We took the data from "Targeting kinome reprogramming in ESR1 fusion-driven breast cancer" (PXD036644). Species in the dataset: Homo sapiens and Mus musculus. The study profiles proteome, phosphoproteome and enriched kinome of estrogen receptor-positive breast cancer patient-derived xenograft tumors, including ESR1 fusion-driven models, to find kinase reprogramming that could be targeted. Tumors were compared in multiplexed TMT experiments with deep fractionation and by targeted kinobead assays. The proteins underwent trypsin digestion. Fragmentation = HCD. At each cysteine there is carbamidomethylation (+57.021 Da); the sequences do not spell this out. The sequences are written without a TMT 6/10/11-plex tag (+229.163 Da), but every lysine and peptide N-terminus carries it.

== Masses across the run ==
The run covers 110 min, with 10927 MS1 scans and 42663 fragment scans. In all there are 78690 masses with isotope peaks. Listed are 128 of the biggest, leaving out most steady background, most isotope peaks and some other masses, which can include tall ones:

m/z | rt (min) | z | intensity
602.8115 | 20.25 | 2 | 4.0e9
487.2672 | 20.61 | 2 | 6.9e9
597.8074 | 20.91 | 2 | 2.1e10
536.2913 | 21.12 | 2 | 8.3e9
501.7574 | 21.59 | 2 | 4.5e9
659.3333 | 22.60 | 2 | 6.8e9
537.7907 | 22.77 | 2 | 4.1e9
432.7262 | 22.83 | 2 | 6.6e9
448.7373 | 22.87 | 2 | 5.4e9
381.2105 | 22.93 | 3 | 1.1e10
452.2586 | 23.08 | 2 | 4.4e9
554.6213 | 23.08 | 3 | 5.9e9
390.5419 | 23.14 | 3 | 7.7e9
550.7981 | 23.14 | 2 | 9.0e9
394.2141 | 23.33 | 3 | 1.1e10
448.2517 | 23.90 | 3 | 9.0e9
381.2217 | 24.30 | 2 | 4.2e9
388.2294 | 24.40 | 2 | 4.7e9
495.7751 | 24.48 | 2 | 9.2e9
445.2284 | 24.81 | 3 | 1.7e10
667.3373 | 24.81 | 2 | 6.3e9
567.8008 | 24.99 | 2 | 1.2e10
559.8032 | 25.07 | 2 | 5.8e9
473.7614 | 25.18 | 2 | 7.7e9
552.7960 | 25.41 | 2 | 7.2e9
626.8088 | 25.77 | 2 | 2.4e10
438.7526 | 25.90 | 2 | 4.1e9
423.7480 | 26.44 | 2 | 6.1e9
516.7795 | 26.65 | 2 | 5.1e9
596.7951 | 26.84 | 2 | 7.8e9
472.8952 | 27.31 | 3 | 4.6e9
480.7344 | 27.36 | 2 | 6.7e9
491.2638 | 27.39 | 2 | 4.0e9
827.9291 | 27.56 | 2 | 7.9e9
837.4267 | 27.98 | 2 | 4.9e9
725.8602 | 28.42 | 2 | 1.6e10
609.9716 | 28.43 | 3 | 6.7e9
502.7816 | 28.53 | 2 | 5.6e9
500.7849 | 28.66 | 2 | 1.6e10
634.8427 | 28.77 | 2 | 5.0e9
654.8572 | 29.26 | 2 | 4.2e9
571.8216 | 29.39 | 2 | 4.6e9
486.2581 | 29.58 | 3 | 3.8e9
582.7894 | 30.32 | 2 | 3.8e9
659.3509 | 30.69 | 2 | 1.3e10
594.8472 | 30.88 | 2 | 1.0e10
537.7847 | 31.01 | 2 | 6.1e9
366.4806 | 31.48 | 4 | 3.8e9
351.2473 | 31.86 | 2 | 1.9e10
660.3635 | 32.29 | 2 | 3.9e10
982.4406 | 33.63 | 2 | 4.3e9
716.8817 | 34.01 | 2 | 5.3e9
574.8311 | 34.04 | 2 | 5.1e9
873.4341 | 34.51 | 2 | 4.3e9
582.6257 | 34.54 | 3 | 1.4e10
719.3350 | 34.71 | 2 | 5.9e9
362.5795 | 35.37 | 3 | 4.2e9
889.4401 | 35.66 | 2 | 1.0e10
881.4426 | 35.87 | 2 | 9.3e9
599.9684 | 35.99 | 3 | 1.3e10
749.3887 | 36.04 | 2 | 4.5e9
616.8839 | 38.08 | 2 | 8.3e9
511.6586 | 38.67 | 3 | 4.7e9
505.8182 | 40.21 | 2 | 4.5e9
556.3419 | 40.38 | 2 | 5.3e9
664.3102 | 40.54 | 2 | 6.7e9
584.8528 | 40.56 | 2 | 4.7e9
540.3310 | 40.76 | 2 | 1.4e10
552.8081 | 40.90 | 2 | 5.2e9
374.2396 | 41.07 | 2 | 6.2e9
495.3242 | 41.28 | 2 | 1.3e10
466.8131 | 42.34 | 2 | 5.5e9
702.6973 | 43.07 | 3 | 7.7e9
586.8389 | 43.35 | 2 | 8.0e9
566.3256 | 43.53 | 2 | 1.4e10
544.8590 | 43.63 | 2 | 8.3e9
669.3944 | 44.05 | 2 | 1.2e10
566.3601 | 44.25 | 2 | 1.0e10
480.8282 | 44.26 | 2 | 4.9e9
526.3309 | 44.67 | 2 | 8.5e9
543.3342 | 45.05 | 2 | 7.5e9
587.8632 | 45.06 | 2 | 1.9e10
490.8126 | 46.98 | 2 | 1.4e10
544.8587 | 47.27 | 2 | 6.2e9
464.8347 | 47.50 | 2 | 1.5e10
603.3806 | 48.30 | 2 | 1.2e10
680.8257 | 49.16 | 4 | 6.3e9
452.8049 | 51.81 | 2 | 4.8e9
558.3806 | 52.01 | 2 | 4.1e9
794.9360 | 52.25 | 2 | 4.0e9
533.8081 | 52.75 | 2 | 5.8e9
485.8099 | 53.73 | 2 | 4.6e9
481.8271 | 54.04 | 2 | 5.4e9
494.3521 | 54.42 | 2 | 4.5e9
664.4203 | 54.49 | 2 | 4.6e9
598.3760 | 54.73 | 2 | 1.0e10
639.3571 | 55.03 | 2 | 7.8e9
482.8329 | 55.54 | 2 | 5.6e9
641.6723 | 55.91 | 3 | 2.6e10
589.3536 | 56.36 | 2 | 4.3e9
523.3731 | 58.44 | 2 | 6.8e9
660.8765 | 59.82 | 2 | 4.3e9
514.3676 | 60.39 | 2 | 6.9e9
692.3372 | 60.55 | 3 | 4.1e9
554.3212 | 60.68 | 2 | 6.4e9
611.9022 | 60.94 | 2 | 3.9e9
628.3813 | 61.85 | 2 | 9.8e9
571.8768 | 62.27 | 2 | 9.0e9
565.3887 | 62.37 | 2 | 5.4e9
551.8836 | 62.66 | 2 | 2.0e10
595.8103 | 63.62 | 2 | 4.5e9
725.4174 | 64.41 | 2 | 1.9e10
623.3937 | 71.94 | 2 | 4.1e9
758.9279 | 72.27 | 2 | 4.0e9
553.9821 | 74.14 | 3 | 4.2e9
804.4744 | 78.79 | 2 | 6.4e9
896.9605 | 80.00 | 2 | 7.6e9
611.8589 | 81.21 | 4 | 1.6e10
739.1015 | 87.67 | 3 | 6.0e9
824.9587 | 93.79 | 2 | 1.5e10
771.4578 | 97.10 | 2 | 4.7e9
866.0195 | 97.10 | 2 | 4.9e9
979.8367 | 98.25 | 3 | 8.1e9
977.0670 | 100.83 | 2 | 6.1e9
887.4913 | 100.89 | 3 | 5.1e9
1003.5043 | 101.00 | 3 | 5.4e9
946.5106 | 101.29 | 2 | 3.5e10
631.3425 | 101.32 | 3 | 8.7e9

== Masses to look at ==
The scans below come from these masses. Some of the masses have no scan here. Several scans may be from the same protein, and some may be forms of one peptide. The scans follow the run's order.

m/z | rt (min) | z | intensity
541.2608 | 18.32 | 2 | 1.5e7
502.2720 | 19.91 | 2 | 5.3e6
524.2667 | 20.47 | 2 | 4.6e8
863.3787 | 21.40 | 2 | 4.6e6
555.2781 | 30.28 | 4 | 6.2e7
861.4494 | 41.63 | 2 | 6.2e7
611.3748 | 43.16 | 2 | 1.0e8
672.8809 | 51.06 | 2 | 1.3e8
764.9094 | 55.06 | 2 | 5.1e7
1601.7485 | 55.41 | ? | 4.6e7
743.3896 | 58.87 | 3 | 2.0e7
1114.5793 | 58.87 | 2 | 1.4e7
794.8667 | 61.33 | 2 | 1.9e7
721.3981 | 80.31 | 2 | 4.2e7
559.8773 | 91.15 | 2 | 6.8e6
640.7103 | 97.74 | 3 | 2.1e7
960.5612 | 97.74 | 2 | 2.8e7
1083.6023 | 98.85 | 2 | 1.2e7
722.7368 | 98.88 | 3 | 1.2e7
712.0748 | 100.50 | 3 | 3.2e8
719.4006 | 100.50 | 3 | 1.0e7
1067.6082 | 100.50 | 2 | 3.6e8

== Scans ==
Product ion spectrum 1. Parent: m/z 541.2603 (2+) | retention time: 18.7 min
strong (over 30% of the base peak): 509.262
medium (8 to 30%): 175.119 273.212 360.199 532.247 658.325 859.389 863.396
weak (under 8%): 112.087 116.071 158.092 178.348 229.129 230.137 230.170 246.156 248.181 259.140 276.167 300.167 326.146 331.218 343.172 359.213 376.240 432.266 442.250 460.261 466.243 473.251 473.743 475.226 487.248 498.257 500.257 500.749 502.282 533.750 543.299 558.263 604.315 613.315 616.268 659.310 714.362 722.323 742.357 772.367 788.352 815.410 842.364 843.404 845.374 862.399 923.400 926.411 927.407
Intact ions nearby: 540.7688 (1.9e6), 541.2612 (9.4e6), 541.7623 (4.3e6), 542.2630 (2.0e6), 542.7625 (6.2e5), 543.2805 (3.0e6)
Fragment annotation: 175.119 = y1; 246.156 = y2; 360.199 = y3; 475.226 = y4; 359.213 = b1; 460.261 = b2; 722.323 = b4; 158.092 = y1-NH3; 229.129 = y2-NH3; 343.172 = y3-NH3; 558.263 = y5-CH4SO; 659.310 = y6-CH4SO; 442.250 = b2-H2O; 543.299 = b3-CH4SO; 658.325 = b4-CH4SO; 772.367 = b5-CH4SO; 843.404 = b6-CH4SO; 331.218 = a1; 432.266 = a2; 509.262 = p-CH4SO++; 112.087 = R-NH3 immonium; 230.170 = intact tag
Rank 1: ETM[Oxidation]DNAR (confidence 99%)

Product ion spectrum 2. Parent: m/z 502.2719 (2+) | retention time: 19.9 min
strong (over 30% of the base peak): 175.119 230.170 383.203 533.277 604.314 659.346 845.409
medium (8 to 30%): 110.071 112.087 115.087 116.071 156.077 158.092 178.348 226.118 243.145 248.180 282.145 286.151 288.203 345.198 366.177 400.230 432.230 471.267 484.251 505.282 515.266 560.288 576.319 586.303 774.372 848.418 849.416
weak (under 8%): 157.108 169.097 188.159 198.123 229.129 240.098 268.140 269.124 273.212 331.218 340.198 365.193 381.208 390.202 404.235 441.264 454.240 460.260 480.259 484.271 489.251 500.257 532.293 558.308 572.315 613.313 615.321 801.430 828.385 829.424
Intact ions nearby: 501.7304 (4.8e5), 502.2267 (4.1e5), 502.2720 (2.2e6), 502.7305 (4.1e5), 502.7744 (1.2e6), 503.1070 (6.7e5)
Fragment annotation: 175.119 = y1; 400.230 = y3; 471.267 = y4; 572.315 = y5; 659.346 = y6; 345.198 = b1; 432.230 = b2; 533.277 = b3; 604.314 = b4; 829.424 = b6; 157.108 = y1-H2O; 158.092 = y1-NH3; 286.151 = y2-NH3; 383.203 = y3-NH3; 454.240 = y4-NH3; 515.266 = b3-H2O; 586.303 = b4-H2O; 404.235 = a2; 505.282 = a3; 576.319 = a4; 801.430 = a6; 169.097 = internal-AP; 198.123 = internal-PQ-CO; 226.118 = internal-PQ; 112.087 = R-NH3 immonium; 230.170 = intact tag
Rank 1: DSTAPQR (confidence 99%)

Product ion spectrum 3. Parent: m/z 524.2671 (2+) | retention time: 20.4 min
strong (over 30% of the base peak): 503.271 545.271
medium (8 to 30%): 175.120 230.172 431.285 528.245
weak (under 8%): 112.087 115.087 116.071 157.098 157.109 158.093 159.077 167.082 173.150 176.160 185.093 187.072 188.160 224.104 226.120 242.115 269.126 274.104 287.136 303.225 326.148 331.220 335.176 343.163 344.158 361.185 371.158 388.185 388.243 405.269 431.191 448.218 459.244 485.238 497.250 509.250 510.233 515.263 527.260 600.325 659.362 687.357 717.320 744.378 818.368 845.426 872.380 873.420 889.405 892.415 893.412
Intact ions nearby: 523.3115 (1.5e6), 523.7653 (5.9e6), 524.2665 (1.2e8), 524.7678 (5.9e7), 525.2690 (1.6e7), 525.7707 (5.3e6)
Fragment annotation: 175.120 = y1; 361.185 = y3; 448.218 = y4; 545.271 = y5; 717.320 = y7; 331.220 = b1; 388.243 = b2; 503.271 = b3; 600.325 = b4; 687.357 = b5; 744.378 = b6; 873.420 = b7; 157.109 = y1-H2O; 158.093 = y1-NH3; 287.136 = y2-NH3; 344.158 = y3-NH3; 431.191 = y4-NH3; 527.260 = y5-H2O; 528.245 = y5-NH3; 303.225 = a1; 659.362 = a5; 845.426 = a7; 515.263 = p-H2O++; 157.098 = internal-PS-CO; 159.077 = internal-GE-CO; 167.082 = internal-PS-H2O; 185.093 = internal-PS; 187.072 = internal-GE; 224.104 = internal-PSG-H2O; 242.115 = internal-PSG; 274.104 = internal-SGE; 371.158 = internal-PSGE; 112.087 = R-NH3 immonium; 230.172 = intact tag
Rank 1: TGDPSGER (confidence 99%)

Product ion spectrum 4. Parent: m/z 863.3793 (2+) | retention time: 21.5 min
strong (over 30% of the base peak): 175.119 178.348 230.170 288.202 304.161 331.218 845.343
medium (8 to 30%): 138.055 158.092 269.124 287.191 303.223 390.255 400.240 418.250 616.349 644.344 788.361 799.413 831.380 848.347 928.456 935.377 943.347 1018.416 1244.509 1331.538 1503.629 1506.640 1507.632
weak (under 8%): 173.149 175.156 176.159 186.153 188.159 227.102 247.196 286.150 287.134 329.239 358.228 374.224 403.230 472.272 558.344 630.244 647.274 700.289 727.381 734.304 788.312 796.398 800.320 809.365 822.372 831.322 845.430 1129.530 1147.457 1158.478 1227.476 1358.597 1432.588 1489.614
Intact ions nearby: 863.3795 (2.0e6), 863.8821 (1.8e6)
Fragment annotation: 175.119 = y1; 304.161 = y2; 647.274 = y5; 734.304 = y6; 848.347 = y7; 935.377 = y8; 331.218 = b1; 418.250 = b2; 644.344 = b4; 158.092 = y1-NH3; 286.150 = y2-H2O; 287.134 = y2-NH3; 630.244 = y5-NH3; 831.322 = y7-NH3; 1018.416 = y9-CH4SO; 1147.457 = y10-CH4SO; 1244.509 = y11-CH4SO; 1331.538 = y12-CH4SO; 400.240 = b2-H2O; 727.381 = b5-CH4SO; 928.456 = b7-CH4SO; 1129.530 = b9-CH4SO; 1358.597 = b11-CH4SO; 303.223 = a1; 390.255 = a2; 616.349 = a4; 831.380 = p-CH4SO++; 230.170 = intact tag
Rank 1: TSPEM[Oxidation]SNSNNDER (confidence 99%)

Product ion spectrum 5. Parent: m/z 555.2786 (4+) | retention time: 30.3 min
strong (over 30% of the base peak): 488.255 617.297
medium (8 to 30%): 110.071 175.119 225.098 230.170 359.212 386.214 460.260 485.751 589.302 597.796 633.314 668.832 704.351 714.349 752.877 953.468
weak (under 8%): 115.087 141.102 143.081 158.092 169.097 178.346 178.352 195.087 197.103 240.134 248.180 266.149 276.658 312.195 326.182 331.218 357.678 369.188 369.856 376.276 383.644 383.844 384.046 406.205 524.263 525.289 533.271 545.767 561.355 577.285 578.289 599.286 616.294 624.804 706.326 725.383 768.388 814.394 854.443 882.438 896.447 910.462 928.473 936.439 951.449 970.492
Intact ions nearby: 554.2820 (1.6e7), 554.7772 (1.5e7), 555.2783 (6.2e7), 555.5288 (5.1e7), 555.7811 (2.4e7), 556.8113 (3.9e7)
Fragment annotation: 175.119 = y1; 386.214 = y4; 970.492 = y9; 485.751 = y9++; 369.856 = y10+++; 597.796 = y11++; 633.314 = y12++; 668.832 = y13++; 704.351 = y14++; 752.877 = y15++; 359.212 = b1; 488.255 = b2; 617.297 = b3; 714.349 = b4; 882.438 = b6; 953.468 = b7; 624.804 = b10++; 158.092 = y1-NH3; 369.188 = y4-NH3; 525.289 = y5-NH3; 768.388 = y7-NH3; 896.447 = y8-NH3; 545.767 = y10-NH3++; 599.286 = b3-H2O; 331.218 = a1; 460.260 = a2; 589.302 = a3; 854.443 = a6; 115.087 = internal-AA-CO; 141.102 = internal-PA-CO; 143.081 = internal-AA; 169.097 = internal-PA; 195.087 = internal-HG; 197.103 = internal-SH-CO; 225.098 = internal-SH; 240.134 = internal-PAA; 266.149 = internal-PPA; 110.071 = H immonium; 230.170 = intact tag
Rank 1: EEEPPAAASHGQGWRPGGR (confidence 99%)

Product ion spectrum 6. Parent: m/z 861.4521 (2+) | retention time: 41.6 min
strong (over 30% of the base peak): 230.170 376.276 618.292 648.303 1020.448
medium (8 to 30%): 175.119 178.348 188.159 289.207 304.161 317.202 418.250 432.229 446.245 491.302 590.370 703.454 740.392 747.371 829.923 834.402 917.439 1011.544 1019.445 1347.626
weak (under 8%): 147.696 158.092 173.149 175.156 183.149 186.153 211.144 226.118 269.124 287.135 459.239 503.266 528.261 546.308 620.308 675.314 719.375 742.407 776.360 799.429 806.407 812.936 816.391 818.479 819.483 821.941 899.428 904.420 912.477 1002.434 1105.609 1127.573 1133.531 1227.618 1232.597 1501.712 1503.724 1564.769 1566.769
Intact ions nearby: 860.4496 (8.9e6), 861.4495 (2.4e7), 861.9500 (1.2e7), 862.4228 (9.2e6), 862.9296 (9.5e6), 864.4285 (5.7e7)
Fragment annotation: 376.276 = y1; 491.302 = y2; 590.370 = y3; 703.454 = y4; 818.479 = y5; 317.202 = b1; 446.245 = b2; 503.266 = b3; 618.292 = b4; 675.314 = b5; 776.360 = b6; 904.420 = b7; 1019.445 = b8; 289.207 = a1; 418.250 = a2; 269.124 = internal-GTQ-H2O; 287.135 = internal-GTQ; 230.170 = intact tag; 819.483 = y5 isotope
Rank 1: SEGDGTQDIVDK (confidence 99%)

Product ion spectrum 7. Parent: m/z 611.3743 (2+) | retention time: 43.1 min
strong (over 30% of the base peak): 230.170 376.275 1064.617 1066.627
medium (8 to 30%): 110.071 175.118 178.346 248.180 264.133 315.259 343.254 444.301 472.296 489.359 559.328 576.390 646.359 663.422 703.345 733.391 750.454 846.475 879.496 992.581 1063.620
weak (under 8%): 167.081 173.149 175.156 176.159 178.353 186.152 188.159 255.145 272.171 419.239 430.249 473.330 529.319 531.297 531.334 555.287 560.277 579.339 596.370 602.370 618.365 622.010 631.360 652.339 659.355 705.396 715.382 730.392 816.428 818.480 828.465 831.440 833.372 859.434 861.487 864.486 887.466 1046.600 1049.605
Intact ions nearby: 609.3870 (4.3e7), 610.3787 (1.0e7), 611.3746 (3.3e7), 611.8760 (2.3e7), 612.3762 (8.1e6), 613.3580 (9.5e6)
Fragment annotation: 376.275 = y1; 489.359 = y2; 576.390 = y3; 663.422 = y4; 750.454 = y5; 879.496 = y6; 343.254 = b1; 472.296 = b2; 559.328 = b3; 646.359 = b4; 733.391 = b5; 846.475 = b6; 861.487 = y6-H2O; 715.382 = b5-H2O; 828.465 = b6-H2O; 315.259 = a1; 444.301 = a2; 531.334 = a3; 618.365 = a4; 705.396 = a5; 818.480 = a6; 602.370 = p-H2O++; 230.170 = intact tag
Rank 1: LESSSLK (confidence 90%); else IESSSLK (confidence 5%)
Mass alone cannot separate the I and L versions.

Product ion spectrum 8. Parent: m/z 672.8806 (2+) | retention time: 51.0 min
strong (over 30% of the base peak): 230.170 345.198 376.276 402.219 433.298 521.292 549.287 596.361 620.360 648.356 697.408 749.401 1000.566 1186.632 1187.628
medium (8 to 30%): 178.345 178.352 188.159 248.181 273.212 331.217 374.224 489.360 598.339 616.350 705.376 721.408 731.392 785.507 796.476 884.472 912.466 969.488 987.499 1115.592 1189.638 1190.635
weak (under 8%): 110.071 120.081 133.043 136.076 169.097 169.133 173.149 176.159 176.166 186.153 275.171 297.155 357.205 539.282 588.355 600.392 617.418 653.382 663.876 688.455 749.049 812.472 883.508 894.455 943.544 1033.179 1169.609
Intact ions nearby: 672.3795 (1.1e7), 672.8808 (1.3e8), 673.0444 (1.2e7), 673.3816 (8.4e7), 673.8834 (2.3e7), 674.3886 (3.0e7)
Fragment annotation: 376.276 = y1; 433.298 = y2; 596.361 = y3; 697.408 = y4; 796.476 = y5; 943.544 = y6; 1000.566 = y7; 345.198 = b1; 402.219 = b2; 549.287 = b3; 648.356 = b4; 749.401 = b5; 912.466 = b6; 969.488 = b7; 731.392 = b5-H2O; 894.455 = b6-H2O; 374.224 = a2; 521.292 = a3; 620.360 = a4; 721.408 = a5; 884.472 = a6; 663.876 = p-H2O++; 120.081 = F immonium; 136.076 = Y immonium; 230.170 = intact tag
Rank 1: DGFVTYGK (confidence 99%)

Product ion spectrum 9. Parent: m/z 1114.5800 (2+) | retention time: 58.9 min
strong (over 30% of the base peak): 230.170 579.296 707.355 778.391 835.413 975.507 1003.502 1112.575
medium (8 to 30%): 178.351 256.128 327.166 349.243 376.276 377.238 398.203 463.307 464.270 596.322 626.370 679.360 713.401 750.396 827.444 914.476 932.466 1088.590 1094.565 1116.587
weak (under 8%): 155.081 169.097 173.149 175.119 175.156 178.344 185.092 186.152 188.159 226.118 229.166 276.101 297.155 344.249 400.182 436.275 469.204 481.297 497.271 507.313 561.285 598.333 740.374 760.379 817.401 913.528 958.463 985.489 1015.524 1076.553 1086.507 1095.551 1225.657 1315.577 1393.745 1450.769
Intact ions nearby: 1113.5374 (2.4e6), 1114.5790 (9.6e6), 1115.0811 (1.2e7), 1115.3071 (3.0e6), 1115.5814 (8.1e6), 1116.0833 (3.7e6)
Fragment annotation: 376.276 = y1; 463.307 = y2; 626.370 = y3; 713.401 = y4; 827.444 = y5; 914.476 = y6; 1015.524 = y7; 1112.575 = y8; 1225.657 = y9; 1393.745 = y11; 1450.769 = y12; 377.238 = b1; 464.270 = b2; 579.296 = b3; 707.355 = b4; 778.391 = b5; 835.413 = b6; 932.466 = b7; 1003.502 = b8; 1116.587 = b9; 1094.565 = y8-H2O; 1095.551 = y8-NH3; 561.285 = b3-H2O; 760.379 = b5-H2O; 817.401 = b6-H2O; 985.489 = b8-H2O; 349.243 = a1; 436.275 = a2; 679.360 = a4; 750.396 = a5; 975.507 = a8; 1088.590 = a9; 155.081 = internal-GP; 169.097 = internal-PA; 226.118 = internal-AGP; 297.155 = internal-AGPA; 400.182 = internal-PTSN; 230.170 = intact tag
Rank 1: FSDQAGPAIPTSNSYSK (confidence 99%)

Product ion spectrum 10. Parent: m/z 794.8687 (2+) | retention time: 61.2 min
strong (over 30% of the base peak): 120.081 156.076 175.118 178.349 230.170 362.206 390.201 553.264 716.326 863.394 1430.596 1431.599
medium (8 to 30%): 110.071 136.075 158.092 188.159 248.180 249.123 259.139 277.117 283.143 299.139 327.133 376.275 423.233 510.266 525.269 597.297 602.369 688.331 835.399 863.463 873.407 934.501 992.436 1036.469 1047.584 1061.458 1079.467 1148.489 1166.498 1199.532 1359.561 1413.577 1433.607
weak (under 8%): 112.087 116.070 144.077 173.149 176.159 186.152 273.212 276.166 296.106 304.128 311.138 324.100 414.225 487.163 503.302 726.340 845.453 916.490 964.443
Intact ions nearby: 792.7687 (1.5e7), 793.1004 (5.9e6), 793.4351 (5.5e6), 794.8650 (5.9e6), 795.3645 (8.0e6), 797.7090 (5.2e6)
Fragment annotation: 175.118 = y1; 276.166 = y2; 423.233 = y3; 510.266 = y4; 597.297 = y5; 726.340 = y6; 873.407 = y7; 1036.469 = y8; 1199.532 = y9; 390.201 = b1; 553.264 = b2; 716.326 = b3; 863.394 = b4; 992.436 = b5; 1079.467 = b6; 1166.498 = b7; 158.092 = y1-NH3; 259.139 = y2-NH3; 1061.458 = b6-H2O; 1148.489 = b7-H2O; 362.206 = a1; 525.269 = a2; 688.331 = a3; 835.399 = a4; 964.443 = a5; 249.123 = internal-FT; 277.117 = internal-FE; 283.143 = internal-YF-CO; 299.139 = internal-YY-CO; 311.138 = internal-YF; 327.133 = internal-YY; 112.087 = R-NH3 immonium; 120.081 = F immonium; 136.075 = Y immonium; 230.170 = intact tag
Rank 1: CYYFESSFTR (confidence 99%)

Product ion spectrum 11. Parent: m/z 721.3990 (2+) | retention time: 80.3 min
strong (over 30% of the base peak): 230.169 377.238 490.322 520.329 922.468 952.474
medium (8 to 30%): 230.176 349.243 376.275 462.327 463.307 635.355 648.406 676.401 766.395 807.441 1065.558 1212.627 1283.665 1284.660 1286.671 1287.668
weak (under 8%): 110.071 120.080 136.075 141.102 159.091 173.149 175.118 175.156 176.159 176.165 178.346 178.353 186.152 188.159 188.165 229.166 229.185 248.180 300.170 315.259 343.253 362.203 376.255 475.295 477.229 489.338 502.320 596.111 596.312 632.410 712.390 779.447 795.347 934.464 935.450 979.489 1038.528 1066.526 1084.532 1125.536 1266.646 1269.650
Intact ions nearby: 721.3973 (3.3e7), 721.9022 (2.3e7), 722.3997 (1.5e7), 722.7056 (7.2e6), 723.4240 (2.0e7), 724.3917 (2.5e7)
Fragment annotation: 376.275 = y1; 463.307 = y2; 520.329 = y3; 635.355 = y4; 766.395 = y5; 952.474 = y6; 1065.558 = y7; 377.238 = b1; 490.322 = b2; 676.401 = b3; 807.441 = b4; 922.468 = b5; 979.489 = b6; 1066.526 = b7; 502.320 = y3-H2O; 934.464 = y6-H2O; 935.450 = y6-NH3; 349.243 = a1; 462.327 = a2; 648.406 = a3; 779.447 = a4; 1038.528 = a7; 712.390 = p-H2O++; 300.170 = internal-IW; 120.080 = F immonium; 159.091 = W immonium; 230.169 = intact tag
Rank 1: FIWMDGSK (confidence 99%)

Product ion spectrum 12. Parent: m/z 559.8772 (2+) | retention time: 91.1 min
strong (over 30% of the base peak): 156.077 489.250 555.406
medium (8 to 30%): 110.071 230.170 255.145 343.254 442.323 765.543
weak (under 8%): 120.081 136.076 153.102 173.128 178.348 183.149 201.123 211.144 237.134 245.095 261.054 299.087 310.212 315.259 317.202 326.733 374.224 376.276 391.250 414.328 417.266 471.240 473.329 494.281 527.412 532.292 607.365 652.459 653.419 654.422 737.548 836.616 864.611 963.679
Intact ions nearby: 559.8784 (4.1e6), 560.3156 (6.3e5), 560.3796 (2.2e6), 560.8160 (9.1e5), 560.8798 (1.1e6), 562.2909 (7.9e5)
Fragment annotation: 156.077 = y1; 255.145 = y2; 343.254 = b1; 442.323 = b2; 555.406 = b3; 652.459 = b4; 765.543 = b5; 864.611 = b6; 963.679 = b7; 237.134 = y2-H2O; 315.259 = a1; 414.328 = a2; 527.412 = a3; 737.548 = a5; 836.616 = a6; 183.149 = internal-IP-CO; 211.144 = internal-IP; 310.212 = internal-VIP; 110.071 = H immonium; 230.170 = intact tag
Rank 1: LVIPLVVH (confidence 99%)

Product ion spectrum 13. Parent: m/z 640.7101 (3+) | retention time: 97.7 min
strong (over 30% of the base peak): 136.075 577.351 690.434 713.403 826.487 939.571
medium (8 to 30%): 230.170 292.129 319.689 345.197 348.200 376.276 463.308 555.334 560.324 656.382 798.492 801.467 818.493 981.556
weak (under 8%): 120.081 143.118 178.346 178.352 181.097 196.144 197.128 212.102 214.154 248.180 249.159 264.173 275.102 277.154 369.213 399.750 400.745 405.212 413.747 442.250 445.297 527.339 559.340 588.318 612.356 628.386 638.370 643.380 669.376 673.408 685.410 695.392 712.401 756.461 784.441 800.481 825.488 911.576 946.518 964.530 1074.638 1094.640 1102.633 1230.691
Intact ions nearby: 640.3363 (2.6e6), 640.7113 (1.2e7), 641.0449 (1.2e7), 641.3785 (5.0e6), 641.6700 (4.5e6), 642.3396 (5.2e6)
Fragment annotation: 376.276 = y1; 463.308 = y2; 577.351 = y3; 690.434 = y4; 818.493 = y5; 981.556 = y6; 1094.640 = y7; 345.197 = b1; 442.250 = b2; 555.334 = b3; 656.382 = b4; 713.403 = b5; 826.487 = b6; 939.571 = b7; 1102.633 = b8; 1230.691 = b9; 445.297 = y2-H2O; 559.340 = y3-H2O; 560.324 = y3-NH3; 673.408 = y4-NH3; 800.481 = y5-H2O; 801.467 = y5-NH3; 400.745 = y5-H2O++; 964.530 = y6-NH3; 638.370 = b4-H2O; 695.392 = b5-H2O; 527.339 = a3; 628.386 = a4; 685.410 = a5; 798.492 = a6; 911.576 = a7; 1074.638 = a8; 249.159 = internal-LY-CO; 277.154 = internal-LY; 292.129 = internal-YQ; 369.213 = internal-PLTG; 405.212 = internal-LYQ; 136.075 = Y immonium; 230.170 = intact tag
Rank 1: DPLTGILYQINSK (confidence 99%)

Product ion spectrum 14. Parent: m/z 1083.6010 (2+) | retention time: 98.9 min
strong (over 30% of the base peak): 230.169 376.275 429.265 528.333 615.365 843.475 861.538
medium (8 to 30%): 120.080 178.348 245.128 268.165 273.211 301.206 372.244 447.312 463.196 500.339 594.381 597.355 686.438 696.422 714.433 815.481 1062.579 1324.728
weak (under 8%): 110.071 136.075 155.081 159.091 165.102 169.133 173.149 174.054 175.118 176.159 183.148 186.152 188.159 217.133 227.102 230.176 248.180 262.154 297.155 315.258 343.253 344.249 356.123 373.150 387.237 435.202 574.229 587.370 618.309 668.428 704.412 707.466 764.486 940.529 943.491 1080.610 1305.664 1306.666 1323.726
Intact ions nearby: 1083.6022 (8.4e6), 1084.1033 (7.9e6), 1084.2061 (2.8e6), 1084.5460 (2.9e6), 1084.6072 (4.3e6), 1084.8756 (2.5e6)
Fragment annotation: 376.275 = y1; 447.312 = y2; 594.381 = y3; 707.466 = y4; 764.486 = y5; 861.538 = y6; 1323.726 = y9; 301.206 = b1; 372.244 = b2; 429.265 = b3; 528.333 = b4; 615.365 = b5; 714.433 = b6; 843.475 = b7; 940.529 = b8; 1305.664 = b10; 1062.579 = y7-NH3; 597.355 = b5-H2O; 696.422 = b6-H2O; 273.211 = a1; 344.249 = a2; 500.339 = a4; 587.370 = a5; 686.438 = a6; 815.481 = a7; 155.081 = internal-PG; 217.133 = internal-PF-CO; 227.102 = internal-EP; 245.128 = internal-PF; 268.165 = internal-PGL; 373.150 = internal-W[Dioxidation]PG; 463.196 = internal-PFW[Dioxidation]; 120.080 = F immonium; 159.091 = W immonium; 230.169 = intact tag; 1306.666 = b10 isotope
Rank 1: AAGVSVEPFW[Dioxidation]PGLFAK (confidence 90%)

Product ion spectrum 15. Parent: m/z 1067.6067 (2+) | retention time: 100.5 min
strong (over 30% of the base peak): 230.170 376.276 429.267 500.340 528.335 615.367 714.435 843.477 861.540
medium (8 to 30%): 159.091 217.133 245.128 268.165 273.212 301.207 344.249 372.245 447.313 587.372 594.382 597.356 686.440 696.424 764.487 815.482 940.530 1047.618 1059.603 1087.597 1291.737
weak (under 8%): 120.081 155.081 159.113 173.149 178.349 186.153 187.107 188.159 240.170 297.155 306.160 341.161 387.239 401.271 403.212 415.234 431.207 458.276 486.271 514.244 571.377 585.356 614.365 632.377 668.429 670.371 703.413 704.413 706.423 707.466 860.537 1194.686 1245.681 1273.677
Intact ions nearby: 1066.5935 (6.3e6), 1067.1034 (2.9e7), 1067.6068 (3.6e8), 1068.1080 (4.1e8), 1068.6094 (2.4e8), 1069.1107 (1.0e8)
Against scan 14, the neutral mass is about 31.99 Da lighter. Shared peaks include scan 14's b7, b8, y1, y2, y3, y4, y5 and y6. Moved by the same mass: that scan's b10 to 1273.677, y9 to 1291.737.
Fragment annotation: 376.276 = y1; 447.313 = y2; 594.382 = y3; 707.466 = y4; 764.487 = y5; 861.540 = y6; 1047.618 = y7; 1194.686 = y8; 1291.737 = y9; 301.207 = b1; 372.245 = b2; 429.267 = b3; 528.335 = b4; 615.367 = b5; 714.435 = b6; 843.477 = b7; 940.530 = b8; 1087.597 = b9; 1273.677 = b10; 597.356 = b5-H2O; 696.424 = b6-H2O; 273.212 = a1; 344.249 = a2; 401.271 = a3; 500.340 = a4; 587.372 = a5; 686.440 = a6; 815.482 = a7; 1059.603 = a9; 1245.681 = a10; 155.081 = internal-PG; 159.113 = internal-VS-CO; 187.107 = internal-VS; 217.133 = internal-PF-CO; 245.128 = internal-PF; 268.165 = internal-PGL; 341.161 = internal-WPG; 415.234 = internal-PGLF; 431.207 = internal-PFW; 486.271 = internal-PGLFA; 120.081 = F immonium; 159.091 = W immonium; 230.170 = intact tag
Rank 1: AAGVSVEPFWPGLFAK (confidence 99%)

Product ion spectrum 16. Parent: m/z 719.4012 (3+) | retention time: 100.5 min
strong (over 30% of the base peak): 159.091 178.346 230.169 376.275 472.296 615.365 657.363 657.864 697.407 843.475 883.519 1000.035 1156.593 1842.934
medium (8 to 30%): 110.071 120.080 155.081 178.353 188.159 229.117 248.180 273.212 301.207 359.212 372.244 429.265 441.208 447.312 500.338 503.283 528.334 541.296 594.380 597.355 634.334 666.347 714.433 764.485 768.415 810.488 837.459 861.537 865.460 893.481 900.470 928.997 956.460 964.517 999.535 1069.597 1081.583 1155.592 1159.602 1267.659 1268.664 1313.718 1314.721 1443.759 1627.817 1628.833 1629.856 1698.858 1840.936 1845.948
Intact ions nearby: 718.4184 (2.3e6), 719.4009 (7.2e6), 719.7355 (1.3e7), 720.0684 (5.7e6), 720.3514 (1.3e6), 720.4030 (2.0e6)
Fragment annotation: none
Rank 1: no confident match

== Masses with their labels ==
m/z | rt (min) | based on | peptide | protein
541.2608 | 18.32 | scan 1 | ETM[Oxidation]DNAR | Mrc1
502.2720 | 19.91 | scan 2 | DSTAPQR | a variant or close relative of MARK2
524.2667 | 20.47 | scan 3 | TGDPSGER | Mrc1
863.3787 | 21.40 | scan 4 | TSPEM[Oxidation]SNSNNDER | RIF1
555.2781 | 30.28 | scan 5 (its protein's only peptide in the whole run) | EEEPPAAASHGQGWRPGGR | BSCL2 (rests on one peptide)
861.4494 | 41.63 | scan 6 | SEGDGTQDIVDK | RIF1
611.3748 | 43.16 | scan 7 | LESSSLK | RIF1 (or a close relative)
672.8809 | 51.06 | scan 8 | DGFVTYGK | Mrc1
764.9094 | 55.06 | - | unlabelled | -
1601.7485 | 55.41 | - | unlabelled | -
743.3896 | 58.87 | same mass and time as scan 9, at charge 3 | FSDQAGPAIPTSNSYSK | a variant or close relative of MARK2
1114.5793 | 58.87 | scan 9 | FSDQAGPAIPTSNSYSK | a variant or close relative of MARK2
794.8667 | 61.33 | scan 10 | CYYFESSFTR | Mrc1
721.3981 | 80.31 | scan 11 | FIWMDGSK | Mrc1
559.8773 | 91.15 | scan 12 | LVIPLVVH | RIF1
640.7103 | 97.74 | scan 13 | DPLTGILYQINSK | Mrc1
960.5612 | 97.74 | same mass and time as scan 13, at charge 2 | DPLTGILYQINSK | Mrc1
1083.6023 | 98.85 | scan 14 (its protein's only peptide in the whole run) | AAGVSVEPFW[Dioxidation]PGLFAK | Rplp1 (rests on one peptide)
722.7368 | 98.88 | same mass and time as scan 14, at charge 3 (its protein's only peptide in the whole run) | AAGVSVEPFW[Dioxidation]PGLFAK | Rplp1 (rests on one peptide)
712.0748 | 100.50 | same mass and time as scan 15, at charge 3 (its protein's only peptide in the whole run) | AAGVSVEPFWPGLFAK | Rplp1 (rests on one peptide)
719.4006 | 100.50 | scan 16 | unlabelled | -
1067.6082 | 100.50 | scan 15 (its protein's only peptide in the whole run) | AAGVSVEPFWPGLFAK | Rplp1 (rests on one peptide)

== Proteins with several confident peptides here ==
- Scans 1, 3, 8, 10, 11 and 13: 6 peptides of Macrophage mannose receptor 1 (Mrc1, Q61830, Mus musculus). These scans cover residues 223-235, 819-825, 872-879, 1096-1103, 1244-1253 and 1321-1328 of its 1456 residues.
- Scans 2 and 9: 2 peptides of Serine/threonine-protein kinase MARK2 (MARK2, Q7KZI7) or of its close relatives.
- Scans 4, 6, 7 and 12: 4 peptides of Telomere-associated protein RIF1 (RIF1, Q5UIP0). These scans cover residues 187-194, 1028-1034, 1161-1173 and 1513-1524 of its 2472 residues. 1 of the peptides could also come from a close relative.